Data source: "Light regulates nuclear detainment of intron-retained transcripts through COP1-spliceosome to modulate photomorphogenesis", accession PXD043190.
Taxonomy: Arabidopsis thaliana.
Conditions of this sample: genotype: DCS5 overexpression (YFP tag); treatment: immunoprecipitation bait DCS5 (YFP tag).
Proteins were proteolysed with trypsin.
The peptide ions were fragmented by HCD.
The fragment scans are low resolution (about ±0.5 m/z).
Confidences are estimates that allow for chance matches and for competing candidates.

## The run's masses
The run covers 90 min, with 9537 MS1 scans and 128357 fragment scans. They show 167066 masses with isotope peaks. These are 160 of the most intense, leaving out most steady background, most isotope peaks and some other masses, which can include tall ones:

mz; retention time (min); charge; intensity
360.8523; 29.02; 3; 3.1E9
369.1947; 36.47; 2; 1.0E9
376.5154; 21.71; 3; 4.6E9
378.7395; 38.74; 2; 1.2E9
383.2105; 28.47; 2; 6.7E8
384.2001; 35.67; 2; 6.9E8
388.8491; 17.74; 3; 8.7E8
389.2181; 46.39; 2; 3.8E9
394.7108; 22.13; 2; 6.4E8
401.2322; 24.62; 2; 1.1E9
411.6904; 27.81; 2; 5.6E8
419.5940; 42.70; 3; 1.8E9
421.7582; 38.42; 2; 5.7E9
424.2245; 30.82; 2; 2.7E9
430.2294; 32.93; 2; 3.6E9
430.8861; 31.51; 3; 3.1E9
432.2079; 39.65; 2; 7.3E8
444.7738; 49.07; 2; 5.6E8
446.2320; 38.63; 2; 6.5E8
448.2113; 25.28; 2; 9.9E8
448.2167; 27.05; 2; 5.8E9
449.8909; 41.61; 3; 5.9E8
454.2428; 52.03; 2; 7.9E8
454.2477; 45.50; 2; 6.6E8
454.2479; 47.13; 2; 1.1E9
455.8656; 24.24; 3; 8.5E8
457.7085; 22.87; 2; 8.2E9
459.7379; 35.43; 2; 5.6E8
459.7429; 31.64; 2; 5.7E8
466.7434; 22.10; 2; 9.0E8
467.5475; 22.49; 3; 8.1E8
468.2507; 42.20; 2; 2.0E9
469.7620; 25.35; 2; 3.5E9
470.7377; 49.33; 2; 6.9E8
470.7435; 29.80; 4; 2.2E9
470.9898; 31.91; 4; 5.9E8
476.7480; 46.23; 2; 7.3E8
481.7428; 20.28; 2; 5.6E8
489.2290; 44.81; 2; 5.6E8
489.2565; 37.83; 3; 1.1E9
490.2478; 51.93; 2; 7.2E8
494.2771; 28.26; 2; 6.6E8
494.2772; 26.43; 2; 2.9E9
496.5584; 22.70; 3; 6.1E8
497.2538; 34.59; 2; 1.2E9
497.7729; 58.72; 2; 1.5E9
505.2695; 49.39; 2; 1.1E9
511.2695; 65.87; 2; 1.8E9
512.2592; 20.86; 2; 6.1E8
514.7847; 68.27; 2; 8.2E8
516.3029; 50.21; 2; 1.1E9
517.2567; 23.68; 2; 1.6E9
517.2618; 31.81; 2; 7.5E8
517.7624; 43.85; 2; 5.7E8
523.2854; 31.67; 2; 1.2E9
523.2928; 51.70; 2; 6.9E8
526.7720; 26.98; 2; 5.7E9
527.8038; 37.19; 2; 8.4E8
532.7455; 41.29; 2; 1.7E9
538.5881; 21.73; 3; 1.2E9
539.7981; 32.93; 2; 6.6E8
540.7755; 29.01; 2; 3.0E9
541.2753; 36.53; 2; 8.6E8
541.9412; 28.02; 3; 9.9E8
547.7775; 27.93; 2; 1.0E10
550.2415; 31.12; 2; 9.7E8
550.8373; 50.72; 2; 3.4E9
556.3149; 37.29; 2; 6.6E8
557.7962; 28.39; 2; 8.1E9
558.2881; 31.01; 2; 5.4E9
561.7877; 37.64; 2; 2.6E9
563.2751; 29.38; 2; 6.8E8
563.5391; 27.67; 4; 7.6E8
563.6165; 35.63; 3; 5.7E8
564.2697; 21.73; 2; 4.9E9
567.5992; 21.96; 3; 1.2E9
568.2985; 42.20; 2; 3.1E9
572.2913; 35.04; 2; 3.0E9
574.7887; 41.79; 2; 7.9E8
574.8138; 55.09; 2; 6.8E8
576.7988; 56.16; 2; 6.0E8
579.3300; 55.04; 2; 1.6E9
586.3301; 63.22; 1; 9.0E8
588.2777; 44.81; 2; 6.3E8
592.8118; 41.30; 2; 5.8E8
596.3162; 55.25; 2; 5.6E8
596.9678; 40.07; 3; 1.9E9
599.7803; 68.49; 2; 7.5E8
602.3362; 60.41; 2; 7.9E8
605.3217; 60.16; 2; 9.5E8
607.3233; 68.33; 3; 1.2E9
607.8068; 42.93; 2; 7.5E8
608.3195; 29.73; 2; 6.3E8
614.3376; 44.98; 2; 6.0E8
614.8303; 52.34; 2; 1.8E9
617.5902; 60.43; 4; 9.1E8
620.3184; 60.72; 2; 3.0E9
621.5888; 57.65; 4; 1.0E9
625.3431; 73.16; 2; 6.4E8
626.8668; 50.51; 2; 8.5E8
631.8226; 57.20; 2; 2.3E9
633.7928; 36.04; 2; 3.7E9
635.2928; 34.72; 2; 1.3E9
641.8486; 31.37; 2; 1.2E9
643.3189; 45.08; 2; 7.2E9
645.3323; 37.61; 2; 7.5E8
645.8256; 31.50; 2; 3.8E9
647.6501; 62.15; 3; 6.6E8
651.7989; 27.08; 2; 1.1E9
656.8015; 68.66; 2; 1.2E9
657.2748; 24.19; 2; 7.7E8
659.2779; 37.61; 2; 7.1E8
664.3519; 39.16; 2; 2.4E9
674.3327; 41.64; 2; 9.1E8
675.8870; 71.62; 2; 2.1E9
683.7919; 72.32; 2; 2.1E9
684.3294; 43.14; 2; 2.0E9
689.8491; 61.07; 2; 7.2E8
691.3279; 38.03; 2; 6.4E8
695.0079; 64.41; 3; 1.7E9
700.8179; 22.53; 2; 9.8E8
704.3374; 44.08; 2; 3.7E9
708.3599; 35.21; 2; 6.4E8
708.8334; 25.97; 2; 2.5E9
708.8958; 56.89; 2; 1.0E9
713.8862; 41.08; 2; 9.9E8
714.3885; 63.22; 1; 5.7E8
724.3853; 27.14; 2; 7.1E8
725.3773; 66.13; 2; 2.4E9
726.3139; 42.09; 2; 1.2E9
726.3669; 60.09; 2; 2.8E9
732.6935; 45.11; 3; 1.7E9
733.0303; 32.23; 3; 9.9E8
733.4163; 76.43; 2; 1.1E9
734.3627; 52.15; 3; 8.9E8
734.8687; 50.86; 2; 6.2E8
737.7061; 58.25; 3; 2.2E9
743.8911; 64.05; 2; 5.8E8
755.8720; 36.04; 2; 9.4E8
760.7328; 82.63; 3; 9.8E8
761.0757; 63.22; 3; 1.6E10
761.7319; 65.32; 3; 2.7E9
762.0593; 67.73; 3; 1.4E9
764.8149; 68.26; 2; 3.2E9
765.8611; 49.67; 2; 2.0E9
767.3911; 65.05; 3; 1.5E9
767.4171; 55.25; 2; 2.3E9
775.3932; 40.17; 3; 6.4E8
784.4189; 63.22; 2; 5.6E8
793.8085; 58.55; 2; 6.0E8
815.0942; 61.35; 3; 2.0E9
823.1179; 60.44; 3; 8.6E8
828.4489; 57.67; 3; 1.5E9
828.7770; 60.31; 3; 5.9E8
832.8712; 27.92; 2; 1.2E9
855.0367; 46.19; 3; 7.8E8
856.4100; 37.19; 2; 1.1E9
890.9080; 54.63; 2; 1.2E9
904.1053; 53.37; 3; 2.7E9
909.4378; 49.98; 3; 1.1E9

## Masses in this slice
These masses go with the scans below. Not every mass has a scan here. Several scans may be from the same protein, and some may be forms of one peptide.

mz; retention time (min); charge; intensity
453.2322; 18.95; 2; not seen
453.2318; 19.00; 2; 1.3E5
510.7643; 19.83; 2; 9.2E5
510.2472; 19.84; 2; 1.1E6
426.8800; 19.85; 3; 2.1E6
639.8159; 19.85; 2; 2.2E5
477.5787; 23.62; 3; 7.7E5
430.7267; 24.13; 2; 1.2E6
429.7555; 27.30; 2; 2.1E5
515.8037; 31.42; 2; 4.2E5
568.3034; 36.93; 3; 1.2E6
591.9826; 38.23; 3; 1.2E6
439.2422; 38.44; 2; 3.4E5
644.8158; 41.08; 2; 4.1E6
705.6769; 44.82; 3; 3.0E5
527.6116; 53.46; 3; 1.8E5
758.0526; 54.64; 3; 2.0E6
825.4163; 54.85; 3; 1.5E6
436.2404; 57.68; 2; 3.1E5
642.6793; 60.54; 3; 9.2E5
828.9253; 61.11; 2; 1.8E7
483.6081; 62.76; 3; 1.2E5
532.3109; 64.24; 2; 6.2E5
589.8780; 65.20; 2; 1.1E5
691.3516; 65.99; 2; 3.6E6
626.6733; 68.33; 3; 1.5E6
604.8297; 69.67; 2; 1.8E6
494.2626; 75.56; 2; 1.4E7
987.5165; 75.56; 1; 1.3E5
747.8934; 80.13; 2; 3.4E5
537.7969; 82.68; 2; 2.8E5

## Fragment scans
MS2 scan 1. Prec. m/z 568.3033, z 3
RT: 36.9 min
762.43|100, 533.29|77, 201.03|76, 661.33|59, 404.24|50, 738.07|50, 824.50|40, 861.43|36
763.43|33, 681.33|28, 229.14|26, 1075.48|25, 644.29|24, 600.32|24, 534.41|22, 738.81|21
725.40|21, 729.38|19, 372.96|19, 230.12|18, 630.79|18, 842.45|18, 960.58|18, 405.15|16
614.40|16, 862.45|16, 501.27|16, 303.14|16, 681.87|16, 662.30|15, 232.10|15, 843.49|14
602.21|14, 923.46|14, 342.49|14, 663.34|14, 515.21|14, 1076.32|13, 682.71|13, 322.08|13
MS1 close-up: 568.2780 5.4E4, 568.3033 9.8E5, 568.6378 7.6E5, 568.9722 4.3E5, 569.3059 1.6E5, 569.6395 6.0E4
Fragment matches: y2 = 232.10, y3 = 303.14, y4 = 404.24, y5 = 533.29, y6 = 661.33, y7 = 762.43, y8 = 861.43, y9 = 960.58, y10 = 1075.48, y11²⁺ = 602.21, y12²⁺ = 630.79, y13²⁺ = 681.33, y14²⁺ = 738.07, b2 = 229.14, b8 = 842.45, y5-H2O = 515.21, y6-NH3 = 644.29, b7-H2O = 725.40, b8-H2O = 824.50, a2 = 201.03, y4+i = 405.15, y5+i = 534.41, y6+i = 662.30, y7+i = 763.43, y8+i = 862.45, y10+i = 1076.32
Sequence: EVLTGKDVVTQETAGR (secure, 99%)

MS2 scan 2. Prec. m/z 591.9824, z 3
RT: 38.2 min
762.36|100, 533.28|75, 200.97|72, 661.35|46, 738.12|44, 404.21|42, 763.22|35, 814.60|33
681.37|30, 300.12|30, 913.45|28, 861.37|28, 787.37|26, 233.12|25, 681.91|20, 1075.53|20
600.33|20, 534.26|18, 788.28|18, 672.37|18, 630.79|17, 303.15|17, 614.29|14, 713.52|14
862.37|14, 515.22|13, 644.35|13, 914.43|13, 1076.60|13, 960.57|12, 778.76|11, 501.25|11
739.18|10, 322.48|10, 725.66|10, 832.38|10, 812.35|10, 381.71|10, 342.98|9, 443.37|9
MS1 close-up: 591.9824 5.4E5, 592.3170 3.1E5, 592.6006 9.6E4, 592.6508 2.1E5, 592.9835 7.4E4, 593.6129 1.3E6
Relative to scan 1, the neutral mass is about 71.04 Da heavier. Recurring here: scan 1's y6, y7, y8, y9, y10, y12²⁺, y13²⁺ and y14²⁺. Moved by the same mass: scan 1's b2 to 300.12 (b3 here), b8 to 913.45 (b9 here).
Fragment matches: y3 = 303.15, y4 = 404.21, y5 = 533.28, y6 = 661.35, y7 = 762.36, y7²⁺ = 381.71, y8 = 861.37, y9 = 960.57, y10 = 1075.53, y12²⁺ = 630.79, y13²⁺ = 681.37, y14²⁺ = 738.12, y15²⁺ = 787.37, b2 = 200.97, b3 = 300.12, b9 = 913.45, y5-H2O = 515.22, y6-NH3 = 644.35, y13-H2O²⁺ = 672.37, y5+i = 534.26, y7+i = 763.22, y8+i = 862.37, b9+i = 914.43, y10+i = 1076.60
Sequence: AEVLTGKDVVTQETAGR (secure, 99%)

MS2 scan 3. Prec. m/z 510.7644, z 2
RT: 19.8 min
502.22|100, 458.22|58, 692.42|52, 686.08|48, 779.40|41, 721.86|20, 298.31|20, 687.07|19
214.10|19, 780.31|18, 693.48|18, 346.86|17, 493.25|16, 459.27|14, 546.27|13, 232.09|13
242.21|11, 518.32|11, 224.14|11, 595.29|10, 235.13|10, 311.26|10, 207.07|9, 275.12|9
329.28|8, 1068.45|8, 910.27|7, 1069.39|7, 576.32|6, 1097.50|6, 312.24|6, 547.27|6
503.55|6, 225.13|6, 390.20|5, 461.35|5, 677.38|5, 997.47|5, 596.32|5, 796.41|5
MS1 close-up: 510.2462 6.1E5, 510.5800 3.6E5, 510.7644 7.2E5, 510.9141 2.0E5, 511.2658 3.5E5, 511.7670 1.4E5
Fragment matches: y2 = 232.09, y4 = 458.22, y5 = 595.29, y5²⁺ = 298.31, y6 = 692.42, y6²⁺ = 346.86, y7 = 779.40, y7²⁺ = 390.20, b2 = 242.21, b3 = 329.28, b2-H2O = 224.14, b3-H2O = 311.26, b5-NH3 = 546.27, a2 or y2-H2O = 214.10, y4+i = 459.27, b5-NH3+i = 547.27, y5+i = 596.32, y6+i = 693.48, y7+i = 780.31
Sequence: QLSPHPEGR (secure, 99%)

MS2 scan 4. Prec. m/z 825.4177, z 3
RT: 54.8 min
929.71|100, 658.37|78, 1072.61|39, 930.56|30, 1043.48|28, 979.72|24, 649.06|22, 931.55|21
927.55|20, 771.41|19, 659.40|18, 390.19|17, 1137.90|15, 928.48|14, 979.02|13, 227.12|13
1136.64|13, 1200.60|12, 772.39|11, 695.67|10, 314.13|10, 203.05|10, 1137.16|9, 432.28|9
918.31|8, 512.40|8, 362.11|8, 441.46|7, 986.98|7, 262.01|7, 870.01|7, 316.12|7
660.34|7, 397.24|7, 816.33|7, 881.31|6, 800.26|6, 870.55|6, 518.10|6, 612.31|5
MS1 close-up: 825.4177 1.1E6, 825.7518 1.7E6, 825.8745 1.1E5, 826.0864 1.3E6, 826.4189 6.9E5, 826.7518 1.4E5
Fragment matches: y4 = 432.28, y6 = 658.37, y7 = 771.41, y8 = 870.55, y9 = 927.55, y16²⁺ = 881.31, y17²⁺ = 929.71, y18²⁺ = 979.02, y19²⁺ = 1043.48, y21²⁺ = 1136.64, b2 = 203.05, b5 = 518.10, b3-H2O = 314.13, y6+i = 659.40, y7+i = 772.39, y9+i = 928.48
Sequence: TTEGEVPYREGQSIGVIPEGIDK (secure, 99%)

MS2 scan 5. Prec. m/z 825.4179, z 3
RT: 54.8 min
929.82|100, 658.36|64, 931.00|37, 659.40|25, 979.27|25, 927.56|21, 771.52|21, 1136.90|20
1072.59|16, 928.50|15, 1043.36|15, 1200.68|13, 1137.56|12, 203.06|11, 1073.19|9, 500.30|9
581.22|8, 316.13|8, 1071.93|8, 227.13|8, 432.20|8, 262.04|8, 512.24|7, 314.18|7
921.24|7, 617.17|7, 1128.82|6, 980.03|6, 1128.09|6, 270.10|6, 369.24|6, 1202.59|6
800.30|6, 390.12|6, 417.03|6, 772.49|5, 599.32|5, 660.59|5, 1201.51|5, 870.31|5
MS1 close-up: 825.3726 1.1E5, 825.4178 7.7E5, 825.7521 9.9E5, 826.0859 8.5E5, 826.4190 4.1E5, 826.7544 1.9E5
Same precursor as scan 4 and at about the same time. Recurring here: that scan's y4, y6, y7, y9, y17²⁺, y18²⁺, y19²⁺ and y21²⁺.
Fragment matches: y2 = 262.04, y4 = 432.20, y6 = 658.36, y7 = 771.52, y9 = 927.56, y17²⁺ = 929.82, y18²⁺ = 979.27, y19²⁺ = 1043.36, y20²⁺ = 1071.93, y21²⁺ = 1136.90, b2 = 203.06, b6 = 617.17, b3-H2O = 314.18, b6-H2O = 599.32, b11-NH3 = 1202.59, y6+i = 659.40, y7+i = 772.49, y9+i = 928.50
Sequence: TTEGEVPYREGQSIGVIPEGIDK (secure, 99%)

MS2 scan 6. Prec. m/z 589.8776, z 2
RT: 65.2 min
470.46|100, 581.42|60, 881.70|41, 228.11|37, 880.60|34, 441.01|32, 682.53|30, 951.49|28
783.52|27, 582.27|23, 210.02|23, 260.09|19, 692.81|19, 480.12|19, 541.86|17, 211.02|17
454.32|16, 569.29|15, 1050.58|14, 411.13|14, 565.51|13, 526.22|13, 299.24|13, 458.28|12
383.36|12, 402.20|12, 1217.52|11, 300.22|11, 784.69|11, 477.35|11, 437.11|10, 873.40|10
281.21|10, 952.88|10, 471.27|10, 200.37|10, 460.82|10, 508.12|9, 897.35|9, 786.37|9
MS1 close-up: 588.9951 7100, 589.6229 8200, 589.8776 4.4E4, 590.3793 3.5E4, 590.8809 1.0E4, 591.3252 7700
Fragment matches: y2 = 260.09, y4 = 470.46, y5 = 569.29, y6 = 682.53, y7 = 783.52, y8 = 880.60, y8²⁺ = 441.01, y9 = 951.49, y10 = 1050.58, b2 = 228.11, b3 = 299.24, b2-H2O = 210.02, b3-H2O = 281.21, b5-NH3 = 480.12, y4+i = 471.27, y7+i = 784.69
Sequence: QVAPTLVPLLK (secure, 99%)

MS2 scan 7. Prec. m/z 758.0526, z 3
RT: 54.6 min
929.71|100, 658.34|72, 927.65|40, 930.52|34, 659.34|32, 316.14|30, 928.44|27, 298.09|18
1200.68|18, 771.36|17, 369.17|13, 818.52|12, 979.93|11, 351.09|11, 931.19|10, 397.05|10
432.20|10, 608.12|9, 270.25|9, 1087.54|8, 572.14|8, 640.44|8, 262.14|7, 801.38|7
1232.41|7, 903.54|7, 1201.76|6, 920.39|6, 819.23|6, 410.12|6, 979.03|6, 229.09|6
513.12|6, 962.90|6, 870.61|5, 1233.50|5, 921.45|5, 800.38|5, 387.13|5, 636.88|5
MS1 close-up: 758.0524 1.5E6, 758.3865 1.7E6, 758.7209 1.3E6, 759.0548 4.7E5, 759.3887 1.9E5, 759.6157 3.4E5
Relative to scan 4, the neutral mass is about 202.10 Da lighter. Shared peaks include that scan's y4, y6, y7, y8, y9, y17²⁺ and y18²⁺. Moved by the same mass: scan 4's b5 to 316.14 (b3 here).
Fragment matches: y2 = 262.14, y4 = 432.20, y6 = 658.34, y7 = 771.36, y8 = 870.61, y9 = 927.65, y17²⁺ = 929.71, y18²⁺ = 979.03, b3 = 316.14, b11 = 1232.41, y6-H2O = 640.44, b3-H2O = 298.09, a4 = 387.13, b11-H2O²⁺ or b11-NH3²⁺ = 608.12, y6+i = 659.34, b11+i = 1233.50
Sequence: EGEVPYREGQSIGVIPEGIDK (probable, 90%)

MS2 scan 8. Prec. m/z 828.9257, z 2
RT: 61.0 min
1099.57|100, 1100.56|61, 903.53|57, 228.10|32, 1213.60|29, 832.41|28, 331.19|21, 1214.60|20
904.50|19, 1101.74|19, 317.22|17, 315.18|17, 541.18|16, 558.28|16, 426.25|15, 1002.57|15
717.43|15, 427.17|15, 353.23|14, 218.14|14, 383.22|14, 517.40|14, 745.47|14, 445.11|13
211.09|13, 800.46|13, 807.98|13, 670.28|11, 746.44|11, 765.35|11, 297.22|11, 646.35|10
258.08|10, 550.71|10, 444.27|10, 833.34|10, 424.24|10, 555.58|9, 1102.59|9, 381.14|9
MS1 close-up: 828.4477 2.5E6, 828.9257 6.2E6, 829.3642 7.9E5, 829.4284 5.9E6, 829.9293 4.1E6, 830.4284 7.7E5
Fragment matches: y2 = 218.14, y3 = 317.22, y5 = 517.40, y6 = 646.35, y7 = 717.43, y8 = 832.41, y9 = 903.53, y10 = 1002.57, y11 = 1099.57, y12 = 1213.60, b2 = 228.10, b3 = 315.18, b4 = 444.27, b5 = 558.28, b2-NH3 = 211.09, b3-H2O = 297.22, b4-H2O = 426.25, b5-NH3 = 541.18, y8+i = 833.34, y9+i = 904.50, y11+i = 1100.56, y12+i = 1214.60
Sequence: LNSENPVADAESIVAK (secure, 99%)

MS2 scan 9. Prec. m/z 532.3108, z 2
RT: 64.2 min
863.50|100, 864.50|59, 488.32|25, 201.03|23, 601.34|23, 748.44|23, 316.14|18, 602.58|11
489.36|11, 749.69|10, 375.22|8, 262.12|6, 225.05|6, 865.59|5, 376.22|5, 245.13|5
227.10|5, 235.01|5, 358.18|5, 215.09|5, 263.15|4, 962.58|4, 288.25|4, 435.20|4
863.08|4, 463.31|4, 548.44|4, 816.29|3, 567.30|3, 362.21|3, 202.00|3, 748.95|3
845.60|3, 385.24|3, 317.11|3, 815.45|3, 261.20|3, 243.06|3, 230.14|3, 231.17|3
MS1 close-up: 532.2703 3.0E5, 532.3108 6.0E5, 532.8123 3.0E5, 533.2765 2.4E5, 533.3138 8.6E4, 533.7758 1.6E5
Fragment matches: y2 = 262.12, y3 = 375.22, y4 = 488.32, y5 = 601.34, y6 = 748.44, y7 = 863.50, y8 = 962.58, b2 = 201.03, b3 = 316.14, b4 = 463.31, y2-NH3 = 245.13, y3-NH3 = 358.18, a3 = 288.25, a4 = 435.20, y4+i = 489.36, y7+i = 864.50
Sequence: TVDFILISR (secure, 99%)

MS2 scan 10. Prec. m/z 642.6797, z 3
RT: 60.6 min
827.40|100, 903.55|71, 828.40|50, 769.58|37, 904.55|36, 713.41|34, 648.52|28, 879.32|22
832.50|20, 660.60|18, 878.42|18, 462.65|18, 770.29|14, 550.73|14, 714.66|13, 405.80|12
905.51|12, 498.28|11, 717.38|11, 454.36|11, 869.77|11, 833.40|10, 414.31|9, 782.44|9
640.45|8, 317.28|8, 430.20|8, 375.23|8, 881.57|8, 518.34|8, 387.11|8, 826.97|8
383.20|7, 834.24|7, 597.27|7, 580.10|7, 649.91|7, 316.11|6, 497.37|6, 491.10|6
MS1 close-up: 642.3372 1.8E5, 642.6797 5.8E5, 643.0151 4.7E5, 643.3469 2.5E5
Relative to scan 8, the neutral mass is about 269.18 Da heavier. Recurring here: that scan's y3, y7, y8 and y9. Shifted by that mass: that scan's b2 to 497.37 (b4 here), b4 to 713.41 (b6 here), b5 to 827.40 (b7 here).
Fragment matches: y3 = 317.28, y4 = 430.20, y7 = 717.38, y8 = 832.50, y9 = 903.55, y11²⁺ = 550.73, b3 = 383.20, b4 = 497.37, b6 = 713.41, b7 = 827.40, b7²⁺ = 414.31, b17-H2O²⁺ = 881.57, b7+i = 828.40, y8+i = 833.40, y9+i = 904.55
Sequence: LRLNSENPVADAESIVAK (secure, 99%)

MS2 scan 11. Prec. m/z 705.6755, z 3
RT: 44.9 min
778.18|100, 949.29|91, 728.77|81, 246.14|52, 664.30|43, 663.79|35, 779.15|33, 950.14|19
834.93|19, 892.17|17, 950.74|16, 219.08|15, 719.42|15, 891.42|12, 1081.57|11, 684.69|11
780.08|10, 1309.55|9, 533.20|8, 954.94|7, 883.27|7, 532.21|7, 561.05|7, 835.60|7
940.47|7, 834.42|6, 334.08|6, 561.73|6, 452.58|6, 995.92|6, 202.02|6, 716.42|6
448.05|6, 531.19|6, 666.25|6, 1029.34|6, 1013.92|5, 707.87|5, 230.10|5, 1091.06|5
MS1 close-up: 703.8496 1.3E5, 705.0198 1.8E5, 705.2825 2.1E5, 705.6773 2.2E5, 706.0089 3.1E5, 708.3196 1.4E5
Fragment matches: y2 = 246.14, y5 = 531.19, y12²⁺ = 664.30, y13²⁺ = 728.77, y14²⁺ = 778.18, y15²⁺ = 834.93, y16²⁺ = 891.42, y17²⁺ = 949.29, b2 = 219.08, b3 = 334.08, b4 = 448.05, b5 = 561.05, y12-NH3 = 1309.55, y13-H2O²⁺ = 719.42, a5 = 533.20
Sequence: AM(+15.99)DNLVEPNRDEALAVDAR (probable, 90%)

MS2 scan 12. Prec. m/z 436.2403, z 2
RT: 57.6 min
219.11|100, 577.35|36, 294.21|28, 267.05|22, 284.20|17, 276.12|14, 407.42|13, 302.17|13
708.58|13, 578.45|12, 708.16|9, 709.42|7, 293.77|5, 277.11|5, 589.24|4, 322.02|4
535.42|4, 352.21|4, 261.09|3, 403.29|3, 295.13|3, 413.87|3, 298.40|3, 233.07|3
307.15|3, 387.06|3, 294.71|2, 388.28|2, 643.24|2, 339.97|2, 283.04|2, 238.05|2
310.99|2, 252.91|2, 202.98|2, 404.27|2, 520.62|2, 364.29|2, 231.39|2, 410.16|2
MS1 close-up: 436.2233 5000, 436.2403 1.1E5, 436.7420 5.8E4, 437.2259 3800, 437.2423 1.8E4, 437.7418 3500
Fragment matches: y2 = 294.21, y3 = 407.42, y5 = 577.35, y6 = 708.58, b3 = 352.21, y2-H2O = 276.12, a2 = 267.05, y6+i = 709.42
Sequence: YMGIIFK (secure, 99%)

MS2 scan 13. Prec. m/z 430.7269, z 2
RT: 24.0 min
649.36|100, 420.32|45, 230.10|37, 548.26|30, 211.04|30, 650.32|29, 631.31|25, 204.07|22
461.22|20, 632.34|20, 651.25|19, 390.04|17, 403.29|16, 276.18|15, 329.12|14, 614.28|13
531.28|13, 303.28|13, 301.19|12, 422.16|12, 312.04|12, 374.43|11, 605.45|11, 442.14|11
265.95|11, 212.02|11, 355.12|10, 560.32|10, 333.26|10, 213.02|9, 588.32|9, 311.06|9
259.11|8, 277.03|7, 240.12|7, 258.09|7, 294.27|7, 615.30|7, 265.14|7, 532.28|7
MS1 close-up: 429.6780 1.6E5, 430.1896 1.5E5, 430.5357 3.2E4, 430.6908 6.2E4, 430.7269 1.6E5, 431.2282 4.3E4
Fragment matches: y2 = 204.07, y3 = 303.28, y4 = 374.43, y5 = 461.22, y6 = 560.32, y7 = 631.31, b2 = 230.10, b3 = 301.19
Sequence: DNAVSAVGK (secure, 99%)

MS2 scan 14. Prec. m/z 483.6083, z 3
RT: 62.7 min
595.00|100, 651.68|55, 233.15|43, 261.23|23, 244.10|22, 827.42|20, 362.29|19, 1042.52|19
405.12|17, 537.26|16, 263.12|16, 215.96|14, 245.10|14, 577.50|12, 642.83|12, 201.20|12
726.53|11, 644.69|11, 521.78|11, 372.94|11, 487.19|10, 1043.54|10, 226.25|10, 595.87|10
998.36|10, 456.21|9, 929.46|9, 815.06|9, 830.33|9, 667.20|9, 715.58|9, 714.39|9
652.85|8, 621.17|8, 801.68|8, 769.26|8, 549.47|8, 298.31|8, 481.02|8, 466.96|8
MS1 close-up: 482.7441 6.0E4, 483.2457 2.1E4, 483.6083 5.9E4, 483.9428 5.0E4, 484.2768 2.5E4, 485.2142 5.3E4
Fragment matches: y3 = 362.29, y8²⁺ = 481.02, y9²⁺ = 537.26, y11²⁺ = 651.68, a2 = 233.15, y2 or b2 = 261.23, y10²⁺ or b10²⁺ = 595.00
Sequence: FLDIIRDTITNK (secure, 99%)

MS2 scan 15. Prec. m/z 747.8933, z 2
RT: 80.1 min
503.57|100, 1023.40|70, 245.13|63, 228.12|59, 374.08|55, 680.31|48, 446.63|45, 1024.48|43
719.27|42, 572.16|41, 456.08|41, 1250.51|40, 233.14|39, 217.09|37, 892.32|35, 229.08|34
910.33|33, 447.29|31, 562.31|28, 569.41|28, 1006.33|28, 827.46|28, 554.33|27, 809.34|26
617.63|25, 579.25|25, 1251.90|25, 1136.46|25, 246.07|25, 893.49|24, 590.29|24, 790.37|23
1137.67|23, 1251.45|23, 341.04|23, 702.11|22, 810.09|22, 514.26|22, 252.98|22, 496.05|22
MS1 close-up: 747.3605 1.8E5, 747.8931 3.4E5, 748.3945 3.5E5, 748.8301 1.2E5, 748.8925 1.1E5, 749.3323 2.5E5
Fragment matches: y2 = 245.13, b2 = 252.98, b6 = 680.31, b7 = 809.34, b8 = 910.33, b9 = 1023.40, b10 = 1136.46, b11 = 1250.51, b8-H2O = 892.32, b9-NH3 = 1006.33, b8-H2O+i = 893.49, b9+i = 1024.48, b11+i = 1251.45
Sequence: HDELGQETLLNLL (secure, 99%)

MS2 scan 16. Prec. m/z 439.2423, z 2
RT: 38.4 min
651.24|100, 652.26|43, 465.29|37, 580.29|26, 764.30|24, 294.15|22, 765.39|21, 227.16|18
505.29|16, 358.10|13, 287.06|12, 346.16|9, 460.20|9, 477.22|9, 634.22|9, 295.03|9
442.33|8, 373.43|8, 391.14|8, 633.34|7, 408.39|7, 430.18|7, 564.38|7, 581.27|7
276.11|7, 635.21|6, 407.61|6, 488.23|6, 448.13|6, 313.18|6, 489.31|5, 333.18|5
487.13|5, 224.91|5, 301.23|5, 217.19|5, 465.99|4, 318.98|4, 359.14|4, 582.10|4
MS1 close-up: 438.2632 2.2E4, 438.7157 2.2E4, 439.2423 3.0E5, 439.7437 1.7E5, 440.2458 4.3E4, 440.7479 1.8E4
Fragment matches: y2 = 294.15, y3 = 408.39, y4 = 465.29, y5 = 580.29, y6 = 651.24, y7 = 764.30, b2 = 227.16, y2-H2O = 276.11, y3-NH3 = 391.14, y4-NH3 = 448.13, y6-H2O = 633.34, y6-NH3 = 634.22, precursor-H2O²⁺ = 430.18, y5+i = 581.27, y6+i = 652.26
Sequence: LLADGNFK (secure, 99%)

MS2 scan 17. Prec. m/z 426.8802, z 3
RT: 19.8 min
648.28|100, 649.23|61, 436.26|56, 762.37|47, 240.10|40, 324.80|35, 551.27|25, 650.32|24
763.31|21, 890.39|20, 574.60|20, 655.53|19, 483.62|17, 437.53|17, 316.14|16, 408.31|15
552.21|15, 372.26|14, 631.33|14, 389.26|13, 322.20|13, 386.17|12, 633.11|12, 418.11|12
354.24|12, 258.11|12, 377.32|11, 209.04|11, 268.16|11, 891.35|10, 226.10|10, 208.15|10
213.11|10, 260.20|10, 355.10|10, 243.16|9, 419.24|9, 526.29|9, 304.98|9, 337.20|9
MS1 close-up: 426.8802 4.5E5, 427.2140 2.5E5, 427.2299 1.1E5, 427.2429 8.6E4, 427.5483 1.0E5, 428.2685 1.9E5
Fragment matches: y2 = 322.20, y3 = 436.26, y4 = 551.27, y5 = 648.28, y5²⁺ = 324.80, y6 = 762.37, y7 = 890.39, y9²⁺ = 574.60, b2 = 260.20, b3 = 389.26, b5 = 631.33, b2-NH3 = 243.16, y6+i = 763.31, y7+i = 891.35
Sequence: MKEKNPDNFR (secure, 99%)

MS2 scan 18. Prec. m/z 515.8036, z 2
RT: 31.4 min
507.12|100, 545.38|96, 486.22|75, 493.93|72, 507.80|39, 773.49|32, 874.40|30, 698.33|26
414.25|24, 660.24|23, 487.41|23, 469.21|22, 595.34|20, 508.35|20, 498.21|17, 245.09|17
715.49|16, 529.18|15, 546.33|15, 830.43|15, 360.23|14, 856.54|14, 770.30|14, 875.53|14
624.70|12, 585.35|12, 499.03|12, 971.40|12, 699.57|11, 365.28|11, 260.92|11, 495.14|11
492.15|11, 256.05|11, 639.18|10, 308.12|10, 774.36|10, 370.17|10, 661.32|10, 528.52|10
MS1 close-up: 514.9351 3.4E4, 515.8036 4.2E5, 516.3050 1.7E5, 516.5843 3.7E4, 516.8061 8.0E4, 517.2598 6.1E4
Fragment matches: y5 = 545.38, y6 = 660.24, y7 = 773.49, y8 = 874.40, b4 = 486.22, b5 = 585.35, b6 = 698.33, b8 = 856.54, y2-NH3 = 245.09, b4-NH3 = 469.21, precursor-H2O²⁺ = 507.12, b4+i = 487.41, y5+i = 546.33, y6+i = 661.32, y7+i = 774.36, y8+i = 875.53
Sequence: RTIDVIASR (secure, 99%)

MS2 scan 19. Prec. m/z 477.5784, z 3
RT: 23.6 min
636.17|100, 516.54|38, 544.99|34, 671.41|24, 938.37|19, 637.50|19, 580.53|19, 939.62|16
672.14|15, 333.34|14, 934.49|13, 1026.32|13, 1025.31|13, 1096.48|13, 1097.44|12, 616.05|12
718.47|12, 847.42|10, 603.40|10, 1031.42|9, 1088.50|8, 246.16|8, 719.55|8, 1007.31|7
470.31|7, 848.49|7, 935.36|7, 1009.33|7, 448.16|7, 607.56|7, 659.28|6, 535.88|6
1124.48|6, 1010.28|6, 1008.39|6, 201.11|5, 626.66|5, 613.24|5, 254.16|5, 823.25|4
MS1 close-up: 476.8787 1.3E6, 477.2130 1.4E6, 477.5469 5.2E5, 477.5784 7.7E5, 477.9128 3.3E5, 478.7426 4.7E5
Fragment matches: y5 = 603.40, y6 = 718.47, y7 = 847.42, y8 = 934.49, y9 = 1031.42, y10 = 1088.50, y10²⁺ = 544.99, y11²⁺ = 580.53, y12²⁺ = 616.05, y13²⁺ = 659.28, b2 = 201.11, y10-H2O²⁺ = 535.88, b3-H2O = 254.16, y9²⁺ or y4 = 516.54, y7+i = 848.49, y8+i = 935.36
Sequence: LSAAGPSEDSNVRK (secure, 99%)

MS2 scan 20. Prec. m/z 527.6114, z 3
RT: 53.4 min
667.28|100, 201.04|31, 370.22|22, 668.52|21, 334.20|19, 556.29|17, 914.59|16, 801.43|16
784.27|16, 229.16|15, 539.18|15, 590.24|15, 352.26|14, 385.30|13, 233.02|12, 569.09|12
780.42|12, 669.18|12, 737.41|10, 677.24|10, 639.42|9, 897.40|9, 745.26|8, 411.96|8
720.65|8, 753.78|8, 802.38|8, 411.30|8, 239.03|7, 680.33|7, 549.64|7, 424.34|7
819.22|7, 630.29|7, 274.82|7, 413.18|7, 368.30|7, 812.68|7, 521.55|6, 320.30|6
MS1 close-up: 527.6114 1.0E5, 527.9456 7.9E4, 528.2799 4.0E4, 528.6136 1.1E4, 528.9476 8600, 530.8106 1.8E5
Fragment matches: y2 = 233.02, y3 = 370.22, y5 = 630.29, y7 = 801.43, y8 = 914.59, y12²⁺ = 677.24, b2 = 229.16, b3 = 385.30, b5 = 539.18, b6 = 667.28, b6²⁺ = 334.20, b7 = 780.42, b10²⁺ = 549.64, y3-H2O = 352.26, b3-NH3 = 368.30, a2 = 201.04, a6 = 639.42, y7+i = 802.38
Sequence: DLRPGQLGNM(+15.99)LHTL (secure, 99%)

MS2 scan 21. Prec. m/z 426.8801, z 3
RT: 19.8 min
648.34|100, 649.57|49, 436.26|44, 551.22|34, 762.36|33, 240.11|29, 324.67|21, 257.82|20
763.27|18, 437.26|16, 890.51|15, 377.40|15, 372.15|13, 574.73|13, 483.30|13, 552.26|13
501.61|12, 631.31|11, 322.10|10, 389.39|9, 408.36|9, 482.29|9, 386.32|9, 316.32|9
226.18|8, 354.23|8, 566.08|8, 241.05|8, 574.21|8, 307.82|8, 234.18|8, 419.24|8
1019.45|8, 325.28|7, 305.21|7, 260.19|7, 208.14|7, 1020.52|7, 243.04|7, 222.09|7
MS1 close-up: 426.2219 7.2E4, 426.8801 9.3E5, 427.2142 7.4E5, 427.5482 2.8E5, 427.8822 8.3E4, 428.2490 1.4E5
Same precursor as scan 17 and at about the same time. The peaks in common include that scan's y2, y3, y4, y5, y5²⁺, y6, y7 and y9²⁺.
Fragment matches: y2 = 322.10, y3 = 436.26, y4 = 551.22, y5 = 648.34, y5²⁺ = 324.67, y6 = 762.36, y7 = 890.51, y8 = 1019.45, y9²⁺ = 574.73, b2 = 260.19, b5 = 631.31, b5²⁺ = 316.32, y2-NH3 = 305.21, y3-NH3 = 419.24, b2-NH3 = 243.04, b3-NH3 = 372.15, y3+i = 437.26, y4+i = 552.26, y6+i = 763.27
Sequence: MKEKNPDNFR (secure, 99%)

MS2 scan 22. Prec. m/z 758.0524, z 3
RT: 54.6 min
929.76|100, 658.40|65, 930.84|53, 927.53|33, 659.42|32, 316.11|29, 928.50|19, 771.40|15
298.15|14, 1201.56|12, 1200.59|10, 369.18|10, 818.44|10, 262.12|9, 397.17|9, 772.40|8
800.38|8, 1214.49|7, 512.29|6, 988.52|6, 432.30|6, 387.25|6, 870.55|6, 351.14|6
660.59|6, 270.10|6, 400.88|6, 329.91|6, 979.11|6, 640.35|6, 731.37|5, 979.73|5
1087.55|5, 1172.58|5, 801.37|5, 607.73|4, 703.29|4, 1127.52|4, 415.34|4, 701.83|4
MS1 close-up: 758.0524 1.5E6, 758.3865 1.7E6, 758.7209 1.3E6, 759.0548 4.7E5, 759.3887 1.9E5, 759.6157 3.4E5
Same precursor as scan 7 and at about the same time. The peaks in common include that scan's y2, y4, y6, y7, y8, y9, y17²⁺ and y18²⁺.
Fragment matches: y2 = 262.12, y4 = 432.30, y6 = 658.40, y6²⁺ = 329.91, y7 = 771.40, y8 = 870.55, y9 = 927.53, y17²⁺ = 929.76, y18²⁺ = 979.11, b3 = 316.11, b5 = 512.29, b13²⁺ = 701.83, y6-H2O = 640.35, b3-H2O = 298.15, b4-H2O = 397.17, b11-H2O = 1214.49, a4 = 387.25, y6+i = 659.42, y7+i = 772.40, y9+i = 928.50
Sequence: EGEVPYREGQSIGVIPEGIDK (secure, 99%)

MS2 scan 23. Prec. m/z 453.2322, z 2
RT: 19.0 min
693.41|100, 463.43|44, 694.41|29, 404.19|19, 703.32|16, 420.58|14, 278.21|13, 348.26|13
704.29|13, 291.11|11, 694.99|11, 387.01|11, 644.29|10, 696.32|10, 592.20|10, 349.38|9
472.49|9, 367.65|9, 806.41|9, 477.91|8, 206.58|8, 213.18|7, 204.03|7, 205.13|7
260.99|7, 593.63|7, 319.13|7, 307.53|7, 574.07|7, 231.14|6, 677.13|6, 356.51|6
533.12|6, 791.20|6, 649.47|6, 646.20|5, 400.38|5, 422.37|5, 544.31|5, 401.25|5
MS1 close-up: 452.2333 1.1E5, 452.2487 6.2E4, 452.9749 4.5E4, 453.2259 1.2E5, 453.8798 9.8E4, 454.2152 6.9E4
Fragment matches: y2 = 204.03, y3 = 291.11, y4 = 348.26, y5 = 463.43, y6 = 592.20, y7 = 693.41, y8 = 806.41, b2 = 213.18, y7+i = 694.41
Sequence: VITEDGSGK (secure, 99%)

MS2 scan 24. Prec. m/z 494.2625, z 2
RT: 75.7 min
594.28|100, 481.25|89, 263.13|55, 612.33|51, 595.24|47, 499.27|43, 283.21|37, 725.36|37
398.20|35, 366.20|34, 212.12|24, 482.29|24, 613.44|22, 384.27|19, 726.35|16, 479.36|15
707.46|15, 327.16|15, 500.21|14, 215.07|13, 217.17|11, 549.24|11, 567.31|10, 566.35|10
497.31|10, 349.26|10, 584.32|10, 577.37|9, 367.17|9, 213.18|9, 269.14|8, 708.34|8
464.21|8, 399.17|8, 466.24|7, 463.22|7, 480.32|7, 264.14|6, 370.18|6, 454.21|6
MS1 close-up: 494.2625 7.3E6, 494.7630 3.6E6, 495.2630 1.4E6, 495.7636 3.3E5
Fragment matches: y2 = 263.13, b3 = 327.16, b4 = 398.20, b5 = 499.27, b6 = 612.33, b7 = 725.36, b5-H2O = 481.25, b6-H2O = 594.28, b7-H2O = 707.46, a4 = 370.18, a6 = 584.32, b4+i = 399.17, b5-H2O+i = 482.29, b5+i = 500.21, b6-H2O+i = 595.24, b6+i = 613.44, b7+i = 726.35
Sequence: DPNATIIML (secure, 99%)

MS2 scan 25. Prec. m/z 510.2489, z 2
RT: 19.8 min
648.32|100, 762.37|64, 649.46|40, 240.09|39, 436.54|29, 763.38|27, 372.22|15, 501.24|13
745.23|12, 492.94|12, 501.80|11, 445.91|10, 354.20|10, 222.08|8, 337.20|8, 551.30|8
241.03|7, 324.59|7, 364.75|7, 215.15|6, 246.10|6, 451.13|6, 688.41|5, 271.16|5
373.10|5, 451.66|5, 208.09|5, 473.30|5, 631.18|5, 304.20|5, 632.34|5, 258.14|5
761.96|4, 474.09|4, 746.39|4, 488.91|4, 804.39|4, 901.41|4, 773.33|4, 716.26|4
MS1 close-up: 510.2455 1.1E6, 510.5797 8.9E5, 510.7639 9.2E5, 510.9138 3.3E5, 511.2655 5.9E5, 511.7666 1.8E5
Relative to scan 21, this peptide measures about 259.14 Da lighter. Shared peaks include scan 21's y4, y5 and y6. Shifted by that mass: that scan's b5 to 372.22 (b3 here).
Fragment matches: y4 = 551.30, y5 = 648.32, y6 = 762.37, y7²⁺ = 445.91, b2 = 258.14, b3 = 372.22, y2-H2O = 304.20, b2-H2O = 240.09, b3-H2O = 354.20, precursor-H2O²⁺ = 501.24, b3+i = 373.10, y5+i = 649.46, y6+i = 763.38
Sequence: EKNPDNFR (secure, 99%)

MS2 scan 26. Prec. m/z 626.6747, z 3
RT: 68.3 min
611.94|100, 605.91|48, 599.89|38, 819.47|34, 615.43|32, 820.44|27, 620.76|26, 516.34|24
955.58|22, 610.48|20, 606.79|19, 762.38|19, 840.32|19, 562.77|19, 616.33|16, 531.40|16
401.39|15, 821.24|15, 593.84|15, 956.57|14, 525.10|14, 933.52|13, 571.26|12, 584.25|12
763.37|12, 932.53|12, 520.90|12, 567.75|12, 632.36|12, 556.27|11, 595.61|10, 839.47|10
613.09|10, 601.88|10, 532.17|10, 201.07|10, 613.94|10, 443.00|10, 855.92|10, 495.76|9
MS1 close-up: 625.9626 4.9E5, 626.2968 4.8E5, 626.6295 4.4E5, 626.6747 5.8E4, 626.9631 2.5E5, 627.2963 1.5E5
Fragment matches: y6 = 632.36, y9 = 955.58, y16²⁺ = 839.47, b2 = 201.07, b11²⁺ = 567.75, precursor-H2O³⁺ = 620.76, y9+i = 956.57
Sequence: AEFGGSVFKPLIGEALSR (uncertain, 40%) or none of these (uncertain, 60%)

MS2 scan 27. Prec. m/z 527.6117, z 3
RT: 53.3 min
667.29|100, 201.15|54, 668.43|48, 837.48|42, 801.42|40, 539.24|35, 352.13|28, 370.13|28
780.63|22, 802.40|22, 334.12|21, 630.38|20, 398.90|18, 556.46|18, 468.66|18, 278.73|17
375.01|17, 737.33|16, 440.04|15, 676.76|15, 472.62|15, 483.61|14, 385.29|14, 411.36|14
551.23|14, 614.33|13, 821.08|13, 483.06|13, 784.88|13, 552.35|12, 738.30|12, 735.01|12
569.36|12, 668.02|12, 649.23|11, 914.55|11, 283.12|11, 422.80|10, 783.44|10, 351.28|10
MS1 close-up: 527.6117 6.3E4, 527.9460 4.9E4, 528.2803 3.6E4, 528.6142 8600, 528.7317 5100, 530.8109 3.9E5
Same precursor as scan 20 and at about the same time. The peaks in common include that scan's b6, b6²⁺, b7, y3, y5, y7, y8 and y12²⁺.
Fragment matches: y3 = 370.13, y5 = 630.38, y7 = 801.42, y8 = 914.55, y12²⁺ = 676.76, b3 = 385.29, b5 = 539.24, b6 = 667.29, b6²⁺ = 334.12, b7 = 780.63, b8 = 837.48, y3-H2O = 352.13, a2 = 201.15, y7+i = 802.40
Sequence: DLRPGQLGNM(+15.99)LHTL (secure, 99%)

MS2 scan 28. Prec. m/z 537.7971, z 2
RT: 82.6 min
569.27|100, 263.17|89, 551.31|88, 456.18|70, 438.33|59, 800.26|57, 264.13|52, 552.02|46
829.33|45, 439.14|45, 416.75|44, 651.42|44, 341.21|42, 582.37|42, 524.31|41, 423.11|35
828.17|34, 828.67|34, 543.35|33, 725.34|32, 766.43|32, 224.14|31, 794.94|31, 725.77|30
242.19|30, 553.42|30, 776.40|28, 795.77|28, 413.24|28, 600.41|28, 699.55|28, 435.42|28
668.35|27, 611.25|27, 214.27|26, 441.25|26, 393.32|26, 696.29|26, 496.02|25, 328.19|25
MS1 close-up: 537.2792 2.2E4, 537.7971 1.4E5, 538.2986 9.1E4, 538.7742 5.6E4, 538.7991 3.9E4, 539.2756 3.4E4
Fragment matches: y2 = 263.17, b2 = 242.19, b3 = 341.21, b4 = 456.18, b5 = 569.27, b6 = 668.35, b7 = 725.34, b2-H2O = 224.14, b5-H2O = 551.31, a2 = 214.27
Sequence: QLVDIVGSML (secure, 99%)

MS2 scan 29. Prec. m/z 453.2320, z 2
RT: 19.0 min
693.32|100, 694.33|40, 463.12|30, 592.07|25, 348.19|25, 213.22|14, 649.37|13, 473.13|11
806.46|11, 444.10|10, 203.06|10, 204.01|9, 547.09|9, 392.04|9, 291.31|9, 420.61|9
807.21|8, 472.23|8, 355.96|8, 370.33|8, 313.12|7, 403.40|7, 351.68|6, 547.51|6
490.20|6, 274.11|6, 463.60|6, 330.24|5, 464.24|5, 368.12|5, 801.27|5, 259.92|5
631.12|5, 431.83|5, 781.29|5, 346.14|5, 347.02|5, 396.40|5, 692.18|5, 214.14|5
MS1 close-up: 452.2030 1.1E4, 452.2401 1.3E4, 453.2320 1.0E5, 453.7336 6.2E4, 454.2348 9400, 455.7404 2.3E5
The same precursor as scan 23 and at about the same time. Shared peaks include that scan's b2, y3, y4, y5, y6, y7 and y8.
Fragment matches: y3 = 291.31, y4 = 348.19, y5 = 463.12, y6 = 592.07, y7 = 693.32, y8 = 806.46, b2 = 213.22, y3-NH3 = 274.11, y4-H2O = 330.24, precursor-H2O²⁺ = 444.10, y7+i = 694.33
Sequence: VITEDGSGK (secure, 99%)

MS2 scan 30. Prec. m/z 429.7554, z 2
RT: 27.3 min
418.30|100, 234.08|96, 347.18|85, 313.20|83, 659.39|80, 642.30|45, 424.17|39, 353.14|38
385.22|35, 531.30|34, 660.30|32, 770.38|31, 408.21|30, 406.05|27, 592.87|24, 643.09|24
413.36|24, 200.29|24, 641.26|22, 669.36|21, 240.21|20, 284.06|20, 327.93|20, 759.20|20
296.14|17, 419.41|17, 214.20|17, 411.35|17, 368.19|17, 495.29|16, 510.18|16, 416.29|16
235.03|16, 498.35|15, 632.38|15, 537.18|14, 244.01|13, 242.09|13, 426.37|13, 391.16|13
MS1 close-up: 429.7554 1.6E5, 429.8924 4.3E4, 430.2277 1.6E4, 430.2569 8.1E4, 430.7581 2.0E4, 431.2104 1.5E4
Fragment matches: y2 = 234.08, y3 = 347.18, y4 = 418.30, y5 = 531.30, y6 = 659.39, b4-NH3 = 424.17, b5-NH3 = 495.29, y4+i = 419.41, y6+i = 660.30
Sequence: AQQIAISK (secure, 99%)

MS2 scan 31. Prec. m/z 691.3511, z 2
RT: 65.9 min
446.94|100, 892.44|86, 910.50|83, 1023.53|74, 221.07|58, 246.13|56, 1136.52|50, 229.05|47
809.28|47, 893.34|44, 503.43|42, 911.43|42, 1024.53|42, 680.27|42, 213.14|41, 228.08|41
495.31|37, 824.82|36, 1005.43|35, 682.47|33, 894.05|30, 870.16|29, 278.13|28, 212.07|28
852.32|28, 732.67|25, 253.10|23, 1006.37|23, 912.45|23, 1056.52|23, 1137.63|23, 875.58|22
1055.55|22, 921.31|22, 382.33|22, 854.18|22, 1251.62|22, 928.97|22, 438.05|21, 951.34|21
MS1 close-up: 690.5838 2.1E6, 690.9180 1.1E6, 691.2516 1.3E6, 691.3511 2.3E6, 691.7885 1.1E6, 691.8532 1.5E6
Against scan 15, this peptide measures about 113.08 Da lighter. The peaks in common include scan 15's b2, b6, b7, b8, b9 and b10.
Fragment matches: y2 = 246.13, b2 = 253.10, b4 = 495.31, b6 = 680.27, b7 = 809.28, b8 = 910.50, b9 = 1023.53, b10 = 1136.52, y2-H2O = 228.08, b9-H2O = 1005.43, precursor-H2O²⁺ = 682.47, b8+i = 911.43, b9-H2O+i = 1006.37, b9+i = 1024.53, b10+i = 1137.63
Sequence: HDELGQETLLNL (secure, 99%)

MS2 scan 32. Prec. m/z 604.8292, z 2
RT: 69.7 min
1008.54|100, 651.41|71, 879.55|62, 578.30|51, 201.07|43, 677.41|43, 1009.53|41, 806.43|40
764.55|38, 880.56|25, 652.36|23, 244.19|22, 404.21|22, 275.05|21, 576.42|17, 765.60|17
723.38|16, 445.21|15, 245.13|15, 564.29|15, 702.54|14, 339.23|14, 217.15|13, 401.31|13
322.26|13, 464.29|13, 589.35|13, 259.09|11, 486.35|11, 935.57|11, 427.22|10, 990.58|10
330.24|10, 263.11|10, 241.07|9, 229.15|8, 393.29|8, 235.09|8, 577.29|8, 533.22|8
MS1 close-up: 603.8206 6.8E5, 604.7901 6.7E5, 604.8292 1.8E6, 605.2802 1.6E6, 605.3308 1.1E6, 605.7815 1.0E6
Fragment matches: y3 = 401.31, y4 = 564.29, y5 = 651.41, y6 = 764.55, y7 = 879.55, y8 = 1008.54, b2 = 201.07, b3 = 330.24, b4 = 445.21, y8-H2O = 990.58, b4-H2O = 427.22, y5+i = 652.36, y6+i = 765.60, y7+i = 880.56, y8+i = 1009.53
Sequence: SLEDISYLLR (secure, 99%)

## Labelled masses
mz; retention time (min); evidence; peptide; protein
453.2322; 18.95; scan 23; VITEDGSGK; CYP37
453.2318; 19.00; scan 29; VITEDGSGK; CYP37
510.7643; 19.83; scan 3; QLSPHPEGR; TOG domain-containing protein (A0A654G2K9)
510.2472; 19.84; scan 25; EKNPDNFR; LFNR1
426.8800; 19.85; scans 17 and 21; MKEKNPDNFR; LFNR1
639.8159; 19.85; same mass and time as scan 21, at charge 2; MKEKNPDNFR; LFNR1
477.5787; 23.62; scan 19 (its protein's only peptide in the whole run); LSAAGPSEDSNVRK; SYP43 (rests on one peptide)
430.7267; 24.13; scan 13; DNAVSAVGK; TOG domain-containing protein (A0A654G2K9)
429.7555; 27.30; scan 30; AQQIAISK; HEXO1
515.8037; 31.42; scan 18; RTIDVIASR; RPN3A
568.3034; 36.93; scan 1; EVLTGKDVVTQETAGR; TOG domain-containing protein (A0A654G2K9)
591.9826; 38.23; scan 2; AEVLTGKDVVTQETAGR; TOG domain-containing protein (A0A654G2K9)
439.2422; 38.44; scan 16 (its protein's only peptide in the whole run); LLADGNFK; CNX2 (rests on one peptide)
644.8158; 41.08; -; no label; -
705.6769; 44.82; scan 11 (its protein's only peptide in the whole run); AM(+15.99)DNLVEPNRDEALAVDAR; At2g32000 (rests on one peptide)
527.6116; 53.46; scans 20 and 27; DLRPGQLGNM(+15.99)LHTL; CSN7
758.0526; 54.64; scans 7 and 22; EGEVPYREGQSIGVIPEGIDK; LFNR1
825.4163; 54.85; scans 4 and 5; TTEGEVPYREGQSIGVIPEGIDK; LFNR1
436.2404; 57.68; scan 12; YMGIIFK; HEXO1
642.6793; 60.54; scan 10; LRLNSENPVADAESIVAK; RPN3A
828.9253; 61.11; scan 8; LNSENPVADAESIVAK; RPN3A
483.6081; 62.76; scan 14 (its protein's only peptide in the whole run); FLDIIRDTITNK; PER31 (rests on one peptide)
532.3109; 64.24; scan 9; TVDFILISR; TRAPPC8
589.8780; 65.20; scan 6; QVAPTLVPLLK; TOG domain-containing protein (A0A654G2K9)
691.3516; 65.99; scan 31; HDELGQETLLNL; RPN3A (or a close relative)
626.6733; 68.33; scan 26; AEFGGSVFKPLIGEALSR (only a guess); TOG domain-containing protein (A0A654G2K9), if the peptide is right
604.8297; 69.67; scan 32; SLEDISYLLR; CYP37
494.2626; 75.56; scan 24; DPNATIIML; LFNR1
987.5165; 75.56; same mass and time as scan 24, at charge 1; DPNATIIML; LFNR1
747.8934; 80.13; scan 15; HDELGQETLLNLL; RPN3A (or a close relative)
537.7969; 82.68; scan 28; QLVDIVGSML; TOG domain-containing protein (A0A654G2K9)

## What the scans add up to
- Scans 1, 2, 3, 6, 13 and 28: 6 peptides of TOG domain-containing protein (AN1_LOCUS22780, A0A654G2K9). These scans cover residues 66-74, 270-279, 713-723, 989-997 and 1062-1078 of its 1116 residues. Scan 26 may belong here too.
- Scans 4, 5, 7, 17, 21, 22, 24 and 25: 5 peptides of Ferredoxin--NADP reductase, leaf isozyme 1, chloroplastic (LFNR1, Q9FKW6). These scans cover residues 109-131, 206-214 and 265-274 of its 360 residues.
- Scans 8, 10, 15, 18 and 31: 5 peptides of 26S proteasome non-ATPase regulatory subunit 3 homolog A (RPN3A, Q9LNU4). These scans cover residues 155-163, 196-208 and 379-396 of its 488 residues. 2 of the peptides could also come from a close relative.
- Scans 12 and 30: 2 peptides of Beta-hexosaminidase 1 (HEXO1, A7WM73). These scans cover residues 74-80 and 366-373 of its 541 residues.
- Scans 23, 29 and 32: 2 peptides of Peptidyl-prolyl cis-trans isomerase CYP37, chloroplastic (CYP37, P82869). These scans cover residues 147-156 and 330-338 of its 466 residues.